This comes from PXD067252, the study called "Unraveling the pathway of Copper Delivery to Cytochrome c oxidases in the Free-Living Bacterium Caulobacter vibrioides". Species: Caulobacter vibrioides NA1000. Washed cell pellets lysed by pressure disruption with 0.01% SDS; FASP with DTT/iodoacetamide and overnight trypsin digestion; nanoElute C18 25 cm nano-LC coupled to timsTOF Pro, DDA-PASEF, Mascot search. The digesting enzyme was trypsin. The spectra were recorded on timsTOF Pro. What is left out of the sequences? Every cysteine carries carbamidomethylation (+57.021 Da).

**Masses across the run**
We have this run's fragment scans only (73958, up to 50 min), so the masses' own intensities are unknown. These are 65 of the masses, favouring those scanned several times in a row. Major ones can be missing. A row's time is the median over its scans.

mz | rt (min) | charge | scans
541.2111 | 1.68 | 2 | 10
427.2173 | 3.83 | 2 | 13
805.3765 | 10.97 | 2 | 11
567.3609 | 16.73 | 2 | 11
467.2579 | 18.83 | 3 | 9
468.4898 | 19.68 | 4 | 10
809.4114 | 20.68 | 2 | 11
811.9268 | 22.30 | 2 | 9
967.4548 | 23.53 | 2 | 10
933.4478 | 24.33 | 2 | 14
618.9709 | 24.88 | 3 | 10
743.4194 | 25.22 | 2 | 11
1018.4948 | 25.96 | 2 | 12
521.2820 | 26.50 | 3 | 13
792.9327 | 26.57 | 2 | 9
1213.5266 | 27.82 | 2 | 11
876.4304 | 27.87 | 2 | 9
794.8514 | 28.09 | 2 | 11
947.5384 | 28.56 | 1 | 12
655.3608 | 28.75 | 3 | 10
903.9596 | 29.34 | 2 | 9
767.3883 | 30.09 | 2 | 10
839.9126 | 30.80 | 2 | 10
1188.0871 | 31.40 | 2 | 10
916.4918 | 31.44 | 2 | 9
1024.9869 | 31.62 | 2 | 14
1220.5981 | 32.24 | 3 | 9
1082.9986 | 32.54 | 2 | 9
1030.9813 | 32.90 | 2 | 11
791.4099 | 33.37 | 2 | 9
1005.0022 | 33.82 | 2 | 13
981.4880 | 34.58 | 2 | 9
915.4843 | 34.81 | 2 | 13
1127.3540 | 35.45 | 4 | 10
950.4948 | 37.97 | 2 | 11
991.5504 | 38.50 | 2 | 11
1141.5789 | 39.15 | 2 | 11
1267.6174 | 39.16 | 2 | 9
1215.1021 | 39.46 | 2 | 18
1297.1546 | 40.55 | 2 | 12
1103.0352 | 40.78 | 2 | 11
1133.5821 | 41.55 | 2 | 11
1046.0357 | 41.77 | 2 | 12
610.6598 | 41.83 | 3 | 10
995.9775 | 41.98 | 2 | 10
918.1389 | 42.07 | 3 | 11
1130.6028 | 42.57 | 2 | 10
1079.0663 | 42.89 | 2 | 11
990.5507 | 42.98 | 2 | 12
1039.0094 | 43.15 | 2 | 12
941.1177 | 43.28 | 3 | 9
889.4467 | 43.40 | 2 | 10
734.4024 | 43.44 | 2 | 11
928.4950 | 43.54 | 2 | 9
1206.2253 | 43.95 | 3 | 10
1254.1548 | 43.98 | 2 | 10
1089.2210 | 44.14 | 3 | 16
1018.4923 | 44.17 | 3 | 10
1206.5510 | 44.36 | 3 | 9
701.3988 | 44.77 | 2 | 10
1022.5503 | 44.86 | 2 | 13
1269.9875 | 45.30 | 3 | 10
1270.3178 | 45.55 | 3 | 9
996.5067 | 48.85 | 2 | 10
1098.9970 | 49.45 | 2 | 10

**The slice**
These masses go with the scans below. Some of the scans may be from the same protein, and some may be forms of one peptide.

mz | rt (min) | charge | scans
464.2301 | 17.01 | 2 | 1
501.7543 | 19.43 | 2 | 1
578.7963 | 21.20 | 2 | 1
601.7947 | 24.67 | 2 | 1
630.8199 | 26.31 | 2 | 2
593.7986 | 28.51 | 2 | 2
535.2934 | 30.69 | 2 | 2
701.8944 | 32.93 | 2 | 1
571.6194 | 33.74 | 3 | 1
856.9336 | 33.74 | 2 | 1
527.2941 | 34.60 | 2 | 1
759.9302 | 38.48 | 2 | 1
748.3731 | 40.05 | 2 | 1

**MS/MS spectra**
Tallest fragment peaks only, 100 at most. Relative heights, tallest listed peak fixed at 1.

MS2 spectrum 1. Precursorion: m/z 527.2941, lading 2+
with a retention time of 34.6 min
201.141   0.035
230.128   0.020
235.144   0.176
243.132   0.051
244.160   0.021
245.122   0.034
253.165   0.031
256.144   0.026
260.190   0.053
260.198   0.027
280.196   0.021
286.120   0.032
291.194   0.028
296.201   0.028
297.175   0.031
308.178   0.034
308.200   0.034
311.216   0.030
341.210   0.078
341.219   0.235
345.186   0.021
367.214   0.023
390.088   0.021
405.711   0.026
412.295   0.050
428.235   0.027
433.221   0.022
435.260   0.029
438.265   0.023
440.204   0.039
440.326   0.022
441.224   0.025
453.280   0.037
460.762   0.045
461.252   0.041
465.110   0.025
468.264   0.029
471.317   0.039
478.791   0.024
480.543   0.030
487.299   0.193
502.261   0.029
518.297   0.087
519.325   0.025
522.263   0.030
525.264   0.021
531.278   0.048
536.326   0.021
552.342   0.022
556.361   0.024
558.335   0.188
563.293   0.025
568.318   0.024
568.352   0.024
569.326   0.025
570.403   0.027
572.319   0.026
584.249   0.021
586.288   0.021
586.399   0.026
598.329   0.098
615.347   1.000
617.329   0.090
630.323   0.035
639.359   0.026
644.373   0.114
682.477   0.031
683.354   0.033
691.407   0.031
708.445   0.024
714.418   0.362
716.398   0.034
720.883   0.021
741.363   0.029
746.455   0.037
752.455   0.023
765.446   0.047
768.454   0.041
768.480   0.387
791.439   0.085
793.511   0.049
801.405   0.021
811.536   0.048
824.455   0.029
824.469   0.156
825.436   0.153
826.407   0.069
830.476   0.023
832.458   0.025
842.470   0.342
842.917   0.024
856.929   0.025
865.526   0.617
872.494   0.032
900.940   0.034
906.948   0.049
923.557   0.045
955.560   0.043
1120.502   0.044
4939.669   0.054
Marked peaks:
* 487.299 = y(5)+
* 558.335 = y(6)+
* 768.480 = y(8)+
* 865.526 = y(9)+
* 286.120 = b(3)+
* 518.297 = precursor-H2O++
What it could be:
* MGPPLAGVVGR - highly likely, 90%
Protein: Cytochrome c (CCNA_01704, A0A0H3CA31)
Apparently also in the isolation window: VLQVPTLER (2+, m/z 527.82): b(3)+ 341.219, y(5)+ 615.347, y(6)+ 714.418, y(7)+ 842.470, y(8)+ 955.560

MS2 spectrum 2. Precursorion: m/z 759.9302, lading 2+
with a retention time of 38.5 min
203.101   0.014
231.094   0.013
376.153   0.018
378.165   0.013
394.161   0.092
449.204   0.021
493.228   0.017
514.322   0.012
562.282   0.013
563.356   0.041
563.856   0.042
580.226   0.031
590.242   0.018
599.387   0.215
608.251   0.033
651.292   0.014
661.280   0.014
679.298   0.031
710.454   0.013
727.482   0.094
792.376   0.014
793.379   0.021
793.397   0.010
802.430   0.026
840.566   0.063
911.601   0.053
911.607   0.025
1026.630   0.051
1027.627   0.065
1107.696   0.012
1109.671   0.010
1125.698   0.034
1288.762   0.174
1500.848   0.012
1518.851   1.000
Marked peaks:
* 599.387 = y(5)+
* 727.482 = y(6)+
* 840.566 = y(7)+
* 911.601 = y(8)+
* 1026.630 = y(9)+
* 1125.698 = y(10)+
* 563.356 = y(10)++
* 1288.762 = y(11)+
* 231.094 = b(2)+
* 394.161 = b(3)+
* 493.228 = b(4)+
* 608.251 = b(5)+
* 679.298 = b(6)+
* 792.376 = b(7)+
* 710.454 = y(6)-NH3+
* 1107.696 = y(10)-H2O+
* 376.153 = b(3)-H2O+
* 590.242 = b(5)-H2O+
* 661.280 = b(6)-H2O+
* 203.101 = a(2)+
* 1518.851 = precursor+
* 378.165 = int YVD
* 449.204 = int YVDA
* 563.856 = y(10)++ iso1
* 1027.627 = y(9)+ iso1
What it could be:
* TEYVDALKPLLTR - almost certain, 99%
Protein: Uronate isomerase (uxaC, B8H5V4)

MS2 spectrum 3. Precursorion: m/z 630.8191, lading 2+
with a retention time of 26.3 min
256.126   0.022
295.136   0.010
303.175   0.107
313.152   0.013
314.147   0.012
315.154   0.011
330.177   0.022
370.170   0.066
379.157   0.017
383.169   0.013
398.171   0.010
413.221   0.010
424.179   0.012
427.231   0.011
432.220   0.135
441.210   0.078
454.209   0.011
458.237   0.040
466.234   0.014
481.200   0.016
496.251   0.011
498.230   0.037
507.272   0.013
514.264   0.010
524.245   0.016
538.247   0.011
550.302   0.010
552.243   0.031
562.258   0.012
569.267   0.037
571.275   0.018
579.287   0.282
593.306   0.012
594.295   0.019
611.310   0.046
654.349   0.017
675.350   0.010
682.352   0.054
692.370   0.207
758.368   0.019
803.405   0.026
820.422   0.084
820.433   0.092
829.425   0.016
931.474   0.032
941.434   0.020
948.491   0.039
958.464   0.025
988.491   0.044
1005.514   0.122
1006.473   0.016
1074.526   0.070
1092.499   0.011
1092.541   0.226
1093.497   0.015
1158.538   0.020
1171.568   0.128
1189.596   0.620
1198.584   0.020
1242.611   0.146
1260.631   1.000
Marked peaks:
* 303.175 = y(2)+
* 432.220 = y(3)+
* 579.287 = y(4)+
* 692.370 = y(5)+
* 820.433 = y(6)+
* 948.491 = y(7)+
* 1005.514 = y(8)+
* 1092.541 = y(9)+
* 1189.596 = y(10)+
* 256.126 = b(3)+
* 313.152 = b(4)+
* 441.210 = b(5)+
* 569.267 = b(6)+
* 682.352 = b(7)+
* 829.425 = b(8)+
* 958.464 = b(9)+
* 562.258 = y(4)-NH3+
* 675.350 = y(5)-NH3+
* 803.405 = y(6)-NH3+
* 931.474 = y(7)-NH3+
* 466.234 = y(7)-NH3++
* 988.491 = y(8)-NH3+
* 1074.526 = y(9)-H2O+
* 1171.568 = y(10)-H2O+
* 295.136 = b(4)-H2O+
* 424.179 = b(5)-NH3+
* 552.243 = b(6)-NH3+
* 941.434 = b(9)-NH3+
* 1260.631 = precursor+
* 314.147 = int GQQ
* 370.170 = int PSGQ
* 427.231 = int GQQL
* 498.230 = int PSGQQ
What it could be:
* APSGQQLFEQR - almost certain, 99%
Protein: Cytochrome c (CCNA_01704, A0A0H3CA31)

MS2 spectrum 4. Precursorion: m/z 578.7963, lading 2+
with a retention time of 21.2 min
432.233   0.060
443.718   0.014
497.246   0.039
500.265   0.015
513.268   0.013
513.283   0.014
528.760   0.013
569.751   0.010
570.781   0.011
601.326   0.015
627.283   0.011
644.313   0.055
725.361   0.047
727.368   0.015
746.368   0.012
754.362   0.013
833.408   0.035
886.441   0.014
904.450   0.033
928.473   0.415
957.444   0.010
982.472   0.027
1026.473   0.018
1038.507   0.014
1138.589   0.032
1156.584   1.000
Marked peaks:
* 432.233 = y(3)+
* 644.313 = y(5)+
* 928.473 = y(7)+
* 513.283 = b(4)+
* 725.361 = b(6)+
* 982.472 = b(8)+
* 627.283 = y(5)-NH3+
* 1026.473 = y(8)-NH3+
* 1156.584 = precursor+
* 497.246 = int DQRP
What it could be:
* LDQRPDWAR - almost certain, 98%
Protein: Uronate isomerase (uxaC, B8H5V4)

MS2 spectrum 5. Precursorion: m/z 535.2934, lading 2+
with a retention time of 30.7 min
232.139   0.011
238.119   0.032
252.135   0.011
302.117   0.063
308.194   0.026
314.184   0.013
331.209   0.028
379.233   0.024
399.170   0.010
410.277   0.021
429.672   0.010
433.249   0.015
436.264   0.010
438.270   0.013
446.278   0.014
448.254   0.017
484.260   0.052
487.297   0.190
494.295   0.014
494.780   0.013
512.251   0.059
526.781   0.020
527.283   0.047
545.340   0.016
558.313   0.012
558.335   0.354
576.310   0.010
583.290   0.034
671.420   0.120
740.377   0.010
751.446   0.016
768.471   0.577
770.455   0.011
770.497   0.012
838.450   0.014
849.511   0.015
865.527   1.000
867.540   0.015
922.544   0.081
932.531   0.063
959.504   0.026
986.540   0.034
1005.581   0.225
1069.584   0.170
Compared with scan 1, the neutral mass is about 16.00 Da heavier. Recurring here: scan 1's y(5)+, y(6)+, y(8)+ and y(9)+. Shifted by that mass: that scan's b(3)+ to 302.117.
Marked peaks:
* 232.139 = y(2)+
* 331.209 = y(3)+
* 487.297 = y(5)+
* 558.335 = y(6)+
* 671.420 = y(7)+
* 768.471 = y(8)+
* 865.527 = y(9)+
* 922.544 = y(10)+
* 302.117 = b(3)+
* 399.170 = b(4)+
* 512.251 = b(5)+
* 583.290 = b(6)+
* 838.450 = b(9)+
* 314.184 = y(3)-NH3+
* 751.446 = y(8)-NH3+
* 238.119 = b(3)-CH4SO+
* 448.254 = b(5)-CH4SO+
* 576.310 = b(7)-CH4SO+
* 484.260 = a(5)+
* 526.781 = precursor-NH3++
* 1069.584 = precursor+
* 252.135 = int GPP
* 308.194 = int PPL
* 379.233 = int PPLA
* 438.270 = int PLAGV
What it could be:
* M(+15.99)GPPLAGVVGR - almost certain, 99%
Protein: Cytochrome c (CCNA_01704, A0A0H3CA31)

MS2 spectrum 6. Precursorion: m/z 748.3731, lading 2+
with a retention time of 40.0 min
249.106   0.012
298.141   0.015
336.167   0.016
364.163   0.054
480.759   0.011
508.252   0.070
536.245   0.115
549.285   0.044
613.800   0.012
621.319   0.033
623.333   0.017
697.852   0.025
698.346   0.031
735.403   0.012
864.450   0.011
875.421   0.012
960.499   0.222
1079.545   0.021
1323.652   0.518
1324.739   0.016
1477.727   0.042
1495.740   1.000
Marked peaks:
* 508.252 = y(4)+
* 621.319 = y(5)+
* 1323.652 = y(12)+
* 697.852 = y(13)++
* 875.421 = b(9)+
* 1495.740 = precursor+
What it could be:
* TADKMSGALLDM(+15.99)KV - less likely, 35%
Protein: FlgE-related flagellar hook protein (CCNA_02931, A0A0H3CB15), if the peptide is right

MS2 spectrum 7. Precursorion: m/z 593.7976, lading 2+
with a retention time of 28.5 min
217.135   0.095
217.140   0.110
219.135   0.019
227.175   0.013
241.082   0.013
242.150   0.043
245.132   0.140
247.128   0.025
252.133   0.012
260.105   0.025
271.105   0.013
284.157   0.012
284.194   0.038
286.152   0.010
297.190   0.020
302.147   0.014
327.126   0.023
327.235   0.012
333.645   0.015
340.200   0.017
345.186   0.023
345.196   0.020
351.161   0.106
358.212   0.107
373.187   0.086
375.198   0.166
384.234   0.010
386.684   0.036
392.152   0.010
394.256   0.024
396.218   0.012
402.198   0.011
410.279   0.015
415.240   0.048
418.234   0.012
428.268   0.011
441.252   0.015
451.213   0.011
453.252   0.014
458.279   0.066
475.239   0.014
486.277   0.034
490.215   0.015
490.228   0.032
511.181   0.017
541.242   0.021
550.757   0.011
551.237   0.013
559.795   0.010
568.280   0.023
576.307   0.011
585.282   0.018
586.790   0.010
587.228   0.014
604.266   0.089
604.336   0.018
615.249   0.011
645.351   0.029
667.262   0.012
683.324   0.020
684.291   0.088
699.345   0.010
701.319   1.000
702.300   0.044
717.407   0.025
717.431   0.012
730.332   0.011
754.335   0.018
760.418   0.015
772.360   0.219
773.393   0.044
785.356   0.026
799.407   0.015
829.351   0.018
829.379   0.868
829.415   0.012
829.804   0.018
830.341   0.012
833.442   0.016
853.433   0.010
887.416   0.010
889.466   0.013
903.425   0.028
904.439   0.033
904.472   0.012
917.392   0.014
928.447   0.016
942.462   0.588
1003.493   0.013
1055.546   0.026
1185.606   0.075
Marked peaks:
* 375.198 = y(3)+
* 490.228 = y(4)+
* 604.266 = y(5)+
* 701.319 = y(6)+
* 351.161 = y(6)++
* 772.360 = y(7)+
* 386.684 = y(7)++
* 829.379 = y(8)+
* 942.462 = y(9)+
* 1055.546 = y(10)+
* 245.132 = b(2)+
* 358.212 = b(3)+
* 415.240 = b(4)+
* 486.277 = b(5)+
* 286.152 = y(2)-H2O+
* 684.291 = y(6)-NH3+
* 754.335 = y(7)-H2O+
* 340.200 = b(3)-H2O+
* 217.135 = a(2)+
* 458.279 = a(5)+
* 585.282 = precursor-NH3++
* 227.175 = int LL
* 242.150 = int LGA
What it could be:
* MLLGAPNDAER - almost certain, 99%
Protein: Cytochrome c (CCNA_01704, A0A0H3CA31)

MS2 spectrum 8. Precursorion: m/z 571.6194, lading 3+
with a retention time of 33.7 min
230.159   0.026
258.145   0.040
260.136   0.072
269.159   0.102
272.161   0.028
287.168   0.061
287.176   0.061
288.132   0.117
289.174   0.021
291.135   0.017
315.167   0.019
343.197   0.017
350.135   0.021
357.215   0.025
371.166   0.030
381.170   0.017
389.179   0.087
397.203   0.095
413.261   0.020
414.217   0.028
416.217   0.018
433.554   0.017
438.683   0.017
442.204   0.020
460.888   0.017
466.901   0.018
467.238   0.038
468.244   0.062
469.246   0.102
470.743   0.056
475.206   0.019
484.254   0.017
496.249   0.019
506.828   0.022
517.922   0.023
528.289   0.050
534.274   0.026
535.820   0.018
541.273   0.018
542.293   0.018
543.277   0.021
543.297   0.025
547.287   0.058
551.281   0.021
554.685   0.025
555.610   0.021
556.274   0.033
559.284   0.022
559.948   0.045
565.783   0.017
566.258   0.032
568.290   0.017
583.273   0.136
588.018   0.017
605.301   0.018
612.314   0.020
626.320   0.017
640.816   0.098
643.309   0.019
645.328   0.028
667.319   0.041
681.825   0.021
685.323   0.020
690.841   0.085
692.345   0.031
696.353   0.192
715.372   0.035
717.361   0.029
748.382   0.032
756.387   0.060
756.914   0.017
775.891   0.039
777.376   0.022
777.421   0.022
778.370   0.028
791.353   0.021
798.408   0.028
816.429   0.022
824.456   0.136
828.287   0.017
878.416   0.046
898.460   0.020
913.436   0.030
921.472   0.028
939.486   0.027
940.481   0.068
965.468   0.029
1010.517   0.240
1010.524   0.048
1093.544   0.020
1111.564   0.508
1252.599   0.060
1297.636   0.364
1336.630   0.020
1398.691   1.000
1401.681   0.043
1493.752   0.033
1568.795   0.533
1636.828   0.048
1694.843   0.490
Marked peaks:
* 397.203 = y(3)+
* 468.244 = y(4)+
* 583.273 = y(5)+
* 696.353 = y(6)+
* 824.456 = y(7)+
* 939.486 = y(8)+
* 1010.517 = y(9)+
* 1111.564 = y(10)+
* 1297.636 = y(11)+
* 1398.691 = y(12)+
* 756.387 = y(13)++
* 1568.795 = y(14)+
* 315.167 = b(4)+
* 416.217 = b(5)+
* 921.472 = y(8)-H2O+
* 1093.544 = y(10)-H2O+
* 547.287 = y(10)-H2O++
* 640.816 = y(11)-NH3++
* 690.841 = y(12)-H2O++
* 1493.752 = y(13)-H2O+
* 775.891 = y(14)-H2O++
* 685.323 = b(7)-H2O+
* 258.145 = int SGI
* 272.161 = int GIT
* 288.132 = int TW
* 350.135 = int DAY
* 357.215 = int DKL
* 389.179 = int TWT
What it could be:
* GSGITWTADKLDAYSK - almost certain, 99%
Protein: Cytochrome c (CCNA_01704, A0A0H3CA31)

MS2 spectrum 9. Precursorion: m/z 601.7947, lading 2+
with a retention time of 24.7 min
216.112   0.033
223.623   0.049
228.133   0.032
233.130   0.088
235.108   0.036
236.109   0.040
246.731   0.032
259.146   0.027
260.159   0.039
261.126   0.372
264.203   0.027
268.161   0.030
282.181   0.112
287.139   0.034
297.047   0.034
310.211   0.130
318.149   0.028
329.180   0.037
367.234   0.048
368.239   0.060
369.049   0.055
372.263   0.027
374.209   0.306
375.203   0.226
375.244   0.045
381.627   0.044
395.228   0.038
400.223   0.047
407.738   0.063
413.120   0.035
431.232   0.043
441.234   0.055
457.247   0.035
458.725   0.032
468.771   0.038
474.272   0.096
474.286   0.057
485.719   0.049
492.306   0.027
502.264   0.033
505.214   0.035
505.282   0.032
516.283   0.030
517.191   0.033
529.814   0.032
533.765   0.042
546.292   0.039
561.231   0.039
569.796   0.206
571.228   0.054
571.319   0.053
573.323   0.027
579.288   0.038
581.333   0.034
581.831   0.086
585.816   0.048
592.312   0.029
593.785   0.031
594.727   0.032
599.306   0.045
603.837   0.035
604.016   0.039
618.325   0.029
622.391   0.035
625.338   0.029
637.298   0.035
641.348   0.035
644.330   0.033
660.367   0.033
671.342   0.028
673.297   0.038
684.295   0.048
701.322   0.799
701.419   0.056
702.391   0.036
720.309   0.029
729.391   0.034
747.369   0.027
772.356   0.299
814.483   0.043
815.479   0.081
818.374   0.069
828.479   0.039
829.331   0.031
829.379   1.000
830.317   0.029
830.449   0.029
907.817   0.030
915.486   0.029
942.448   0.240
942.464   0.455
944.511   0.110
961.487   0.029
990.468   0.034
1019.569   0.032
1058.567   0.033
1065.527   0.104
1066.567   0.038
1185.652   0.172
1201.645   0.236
Against scan 7, this peptide measures about 15.99 Da heavier. Shared peaks include that scan's y(3)+, y(6)+, y(7)+, y(8)+ and y(9)+. Moved by the same mass: scan 7's b(2)+ to 261.126, b(3)+ to 374.209, b(4)+ to 431.232, b(5)+ to 502.264.
Marked peaks:
* 375.203 = y(3)+
* 701.322 = y(6)+
* 772.356 = y(7)+
* 829.379 = y(8)+
* 942.464 = y(9)+
* 261.126 = b(2)+
* 374.209 = b(3)+
* 431.232 = b(4)+
* 502.264 = b(5)+
* 684.295 = y(6)-NH3+
* 310.211 = b(3)-CH4SO+
* 367.234 = b(4)-CH4SO+
* 233.130 = a(2)+
* 474.272 = a(5)+
* 569.796 = precursor-CH4SO++
What it could be:
* M(+15.99)LLGAPNDAER - almost certain, 99%
Protein: Cytochrome c (CCNA_01704, A0A0H3CA31)

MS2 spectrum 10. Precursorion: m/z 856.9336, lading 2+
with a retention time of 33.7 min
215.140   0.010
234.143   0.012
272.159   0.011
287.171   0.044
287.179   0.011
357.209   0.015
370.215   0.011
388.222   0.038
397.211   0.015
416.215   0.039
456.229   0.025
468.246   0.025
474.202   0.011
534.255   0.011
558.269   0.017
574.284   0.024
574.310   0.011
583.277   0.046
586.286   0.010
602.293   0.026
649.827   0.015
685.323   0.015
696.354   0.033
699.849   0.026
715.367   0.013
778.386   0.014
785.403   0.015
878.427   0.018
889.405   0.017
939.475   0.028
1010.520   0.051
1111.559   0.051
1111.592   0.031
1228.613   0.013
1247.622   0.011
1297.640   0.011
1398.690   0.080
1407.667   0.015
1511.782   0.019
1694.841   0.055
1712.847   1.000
The same neutral mass as scan 8, in a different charge state and at about the same time. Shared peaks include scan 8's y(4)+, y(5)+, y(6)+, y(8)+, y(9)+, y(10)+, y(11)+ and y(12)+.
Marked peaks:
* 234.143 = y(2)+
* 397.211 = y(3)+
* 468.246 = y(4)+
* 583.277 = y(5)+
* 696.354 = y(6)+
* 939.475 = y(8)+
* 1010.520 = y(9)+
* 1111.559 = y(10)+
* 1297.640 = y(11)+
* 1398.690 = y(12)+
* 699.849 = y(12)++
* 1511.782 = y(13)+
* 416.215 = b(5)+
* 602.293 = b(6)+
* 889.405 = b(9)+
* 685.323 = b(7)-H2O+
* 649.827 = b(13)-H2O++
* 388.222 = a(5)+
* 1712.847 = precursor+
* 272.159 = int GIT
What it could be:
* GSGITWTADKLDAYSK - highly likely, 90%
Protein: Cytochrome c (CCNA_01704, A0A0H3CA31)

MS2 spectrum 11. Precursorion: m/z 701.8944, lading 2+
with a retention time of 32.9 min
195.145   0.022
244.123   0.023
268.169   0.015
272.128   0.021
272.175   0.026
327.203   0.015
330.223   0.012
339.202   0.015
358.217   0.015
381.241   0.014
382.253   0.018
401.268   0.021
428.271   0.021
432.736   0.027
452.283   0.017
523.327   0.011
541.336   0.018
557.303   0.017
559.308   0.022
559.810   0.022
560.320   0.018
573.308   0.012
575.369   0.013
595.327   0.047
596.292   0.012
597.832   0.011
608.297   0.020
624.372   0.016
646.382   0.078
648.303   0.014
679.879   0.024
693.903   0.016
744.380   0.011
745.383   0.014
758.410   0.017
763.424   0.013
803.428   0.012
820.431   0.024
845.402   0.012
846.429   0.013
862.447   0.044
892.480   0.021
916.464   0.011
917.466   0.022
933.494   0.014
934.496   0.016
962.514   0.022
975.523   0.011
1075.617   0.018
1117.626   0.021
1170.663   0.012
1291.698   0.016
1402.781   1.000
Marked peaks:
* 272.175 = y(2)+
* 428.271 = y(3)+
* 646.382 = y(5)+
* 862.447 = y(7)+
* 933.494 = y(8)+
* 1117.626 = y(10)+
* 559.308 = y(10)++
* 541.336 = b(6)+
* 975.523 = b(10)+
* 744.380 = y(6)-NH3+
* 916.464 = y(8)-NH3+
* 268.169 = b(3)-H2O+
* 339.202 = b(4)-H2O+
* 452.283 = b(5)-H2O+
* 523.327 = b(6)-H2O+
* 624.372 = b(7)-H2O+
* 557.303 = b(11)-H2O++
* 1402.781 = precursor+
* 559.810 = y(10)++ iso1
* 934.496 = y(8)+ iso1
What it could be:
* ITAALATDAFRPR - almost certain, 99%
Protein: Uronate isomerase (uxaC, B8H5V4)

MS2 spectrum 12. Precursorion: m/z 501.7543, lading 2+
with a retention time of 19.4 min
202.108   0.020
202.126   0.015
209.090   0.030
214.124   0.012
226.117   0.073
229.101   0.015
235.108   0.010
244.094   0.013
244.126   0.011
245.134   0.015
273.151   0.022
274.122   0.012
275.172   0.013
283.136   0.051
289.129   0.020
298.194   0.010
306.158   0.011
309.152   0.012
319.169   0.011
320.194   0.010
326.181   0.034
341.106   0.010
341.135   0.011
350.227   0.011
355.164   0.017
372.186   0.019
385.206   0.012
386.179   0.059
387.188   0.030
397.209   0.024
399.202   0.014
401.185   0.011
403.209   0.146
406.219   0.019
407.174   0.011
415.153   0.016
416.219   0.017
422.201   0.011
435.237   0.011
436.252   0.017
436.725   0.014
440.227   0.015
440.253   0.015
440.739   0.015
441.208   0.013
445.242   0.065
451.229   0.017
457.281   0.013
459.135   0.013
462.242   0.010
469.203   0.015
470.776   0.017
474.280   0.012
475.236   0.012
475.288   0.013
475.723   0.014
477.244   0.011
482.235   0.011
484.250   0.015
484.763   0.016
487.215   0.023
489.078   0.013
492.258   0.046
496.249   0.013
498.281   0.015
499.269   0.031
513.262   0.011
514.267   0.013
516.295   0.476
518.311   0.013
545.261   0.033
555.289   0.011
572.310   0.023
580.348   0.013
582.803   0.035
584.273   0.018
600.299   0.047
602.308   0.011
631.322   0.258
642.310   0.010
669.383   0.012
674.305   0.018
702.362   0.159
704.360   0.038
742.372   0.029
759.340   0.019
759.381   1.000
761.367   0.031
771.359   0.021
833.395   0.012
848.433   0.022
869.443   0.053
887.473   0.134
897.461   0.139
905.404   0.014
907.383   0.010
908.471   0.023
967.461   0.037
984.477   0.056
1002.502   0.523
Marked peaks:
* 306.158 = y(2)+
* 403.209 = y(3)+
* 516.295 = y(4)+
* 631.322 = y(5)+
* 702.362 = y(6)+
* 759.381 = y(7)+
* 887.473 = y(8)+
* 244.126 = b(2)+
* 372.186 = b(4)+
* 487.215 = b(5)+
* 600.299 = b(6)+
* 289.129 = y(2)-NH3+
* 386.179 = y(3)-NH3+
* 498.281 = y(4)-H2O+
* 499.269 = y(4)-NH3+
* 435.237 = y(8)-H2O++
* 226.117 = b(2)-H2O+
* 283.136 = b(3)-H2O+
* 355.164 = b(4)-NH3+
* 469.203 = b(5)-H2O+
* 235.108 = b(5)-H2O++
* 273.151 = a(3)+
* 1002.502 = precursor+
* 229.101 = int PM
* 244.094 = int GAD
* 397.209 = int ADIP
What it could be:
* DKGADIPMR - almost certain, 99%
Protein: Uronate isomerase (uxaC, B8H5V4)

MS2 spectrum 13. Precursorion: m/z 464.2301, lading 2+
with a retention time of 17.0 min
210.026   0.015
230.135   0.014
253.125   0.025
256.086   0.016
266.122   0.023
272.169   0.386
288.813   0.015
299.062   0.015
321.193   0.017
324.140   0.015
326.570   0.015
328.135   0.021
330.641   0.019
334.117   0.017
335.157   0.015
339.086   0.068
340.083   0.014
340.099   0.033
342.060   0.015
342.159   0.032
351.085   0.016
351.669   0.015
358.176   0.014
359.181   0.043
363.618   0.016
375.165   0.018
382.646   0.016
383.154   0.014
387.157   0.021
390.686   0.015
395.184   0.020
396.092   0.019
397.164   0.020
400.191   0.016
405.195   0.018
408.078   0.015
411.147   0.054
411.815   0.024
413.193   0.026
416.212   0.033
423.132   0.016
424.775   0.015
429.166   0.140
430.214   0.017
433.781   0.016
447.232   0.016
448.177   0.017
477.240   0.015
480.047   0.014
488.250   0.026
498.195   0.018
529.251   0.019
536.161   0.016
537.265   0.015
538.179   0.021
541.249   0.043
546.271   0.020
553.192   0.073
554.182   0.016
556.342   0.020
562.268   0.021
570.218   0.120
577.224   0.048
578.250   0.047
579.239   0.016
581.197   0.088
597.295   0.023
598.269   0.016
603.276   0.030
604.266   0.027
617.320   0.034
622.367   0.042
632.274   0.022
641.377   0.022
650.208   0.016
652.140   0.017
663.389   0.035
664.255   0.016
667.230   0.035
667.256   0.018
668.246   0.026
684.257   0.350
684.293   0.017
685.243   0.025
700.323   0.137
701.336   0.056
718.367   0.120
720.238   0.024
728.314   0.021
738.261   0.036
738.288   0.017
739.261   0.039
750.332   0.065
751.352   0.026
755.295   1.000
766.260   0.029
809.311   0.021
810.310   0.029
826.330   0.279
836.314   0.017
Marked peaks:
* 272.169 = y(2)+
* 488.250 = y(4)+
* 603.276 = y(5)+
* 700.323 = y(6)+
* 342.159 = y(6)-NH3++
What it could be:
* AGVPDTDPR - highly likely, 90%
Protein: Uronate isomerase (uxaC, B8H5V4)

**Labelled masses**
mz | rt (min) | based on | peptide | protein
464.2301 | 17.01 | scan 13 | AGVPDTDPR | uxaC
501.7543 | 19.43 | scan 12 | DKGADIPMR | uxaC
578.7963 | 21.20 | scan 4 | LDQRPDWAR | uxaC
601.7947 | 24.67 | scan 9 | M(+15.99)LLGAPNDAER | Cytochrome c (A0A0H3CA31)
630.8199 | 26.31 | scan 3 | APSGQQLFEQR | Cytochrome c (A0A0H3CA31)
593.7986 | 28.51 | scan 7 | MLLGAPNDAER | Cytochrome c (A0A0H3CA31)
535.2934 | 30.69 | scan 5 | M(+15.99)GPPLAGVVGR | Cytochrome c (A0A0H3CA31)
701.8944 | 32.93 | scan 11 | ITAALATDAFRPR | uxaC
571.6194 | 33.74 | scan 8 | GSGITWTADKLDAYSK | Cytochrome c (A0A0H3CA31)
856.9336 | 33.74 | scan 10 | GSGITWTADKLDAYSK | Cytochrome c (A0A0H3CA31)
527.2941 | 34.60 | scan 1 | MGPPLAGVVGR | Cytochrome c (A0A0H3CA31)
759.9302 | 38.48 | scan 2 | TEYVDALKPLLTR | uxaC
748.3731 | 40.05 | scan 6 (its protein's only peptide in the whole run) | TADKMSGALLDM(+15.99)KV (only a guess) | FlgE-related flagellar hook protein (A0A0H3CB15), if the peptide is right (rests on one peptide)

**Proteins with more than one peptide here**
- Scans 1, 3, 5, 7, 8, 9 and 10: 4 peptides of Cytochrome c (CCNA_01704, A0A0H3CA31). These scans cover residues 22-32, 46-56, 72-87 and 98-108 of its 120 residues.
- Scans 2, 4, 11, 12 and 13: 5 peptides of Uronate isomerase (uxaC, B8H5V4). These scans cover residues 87-95, 143-155, 325-346 and 470-478 of its 487 residues.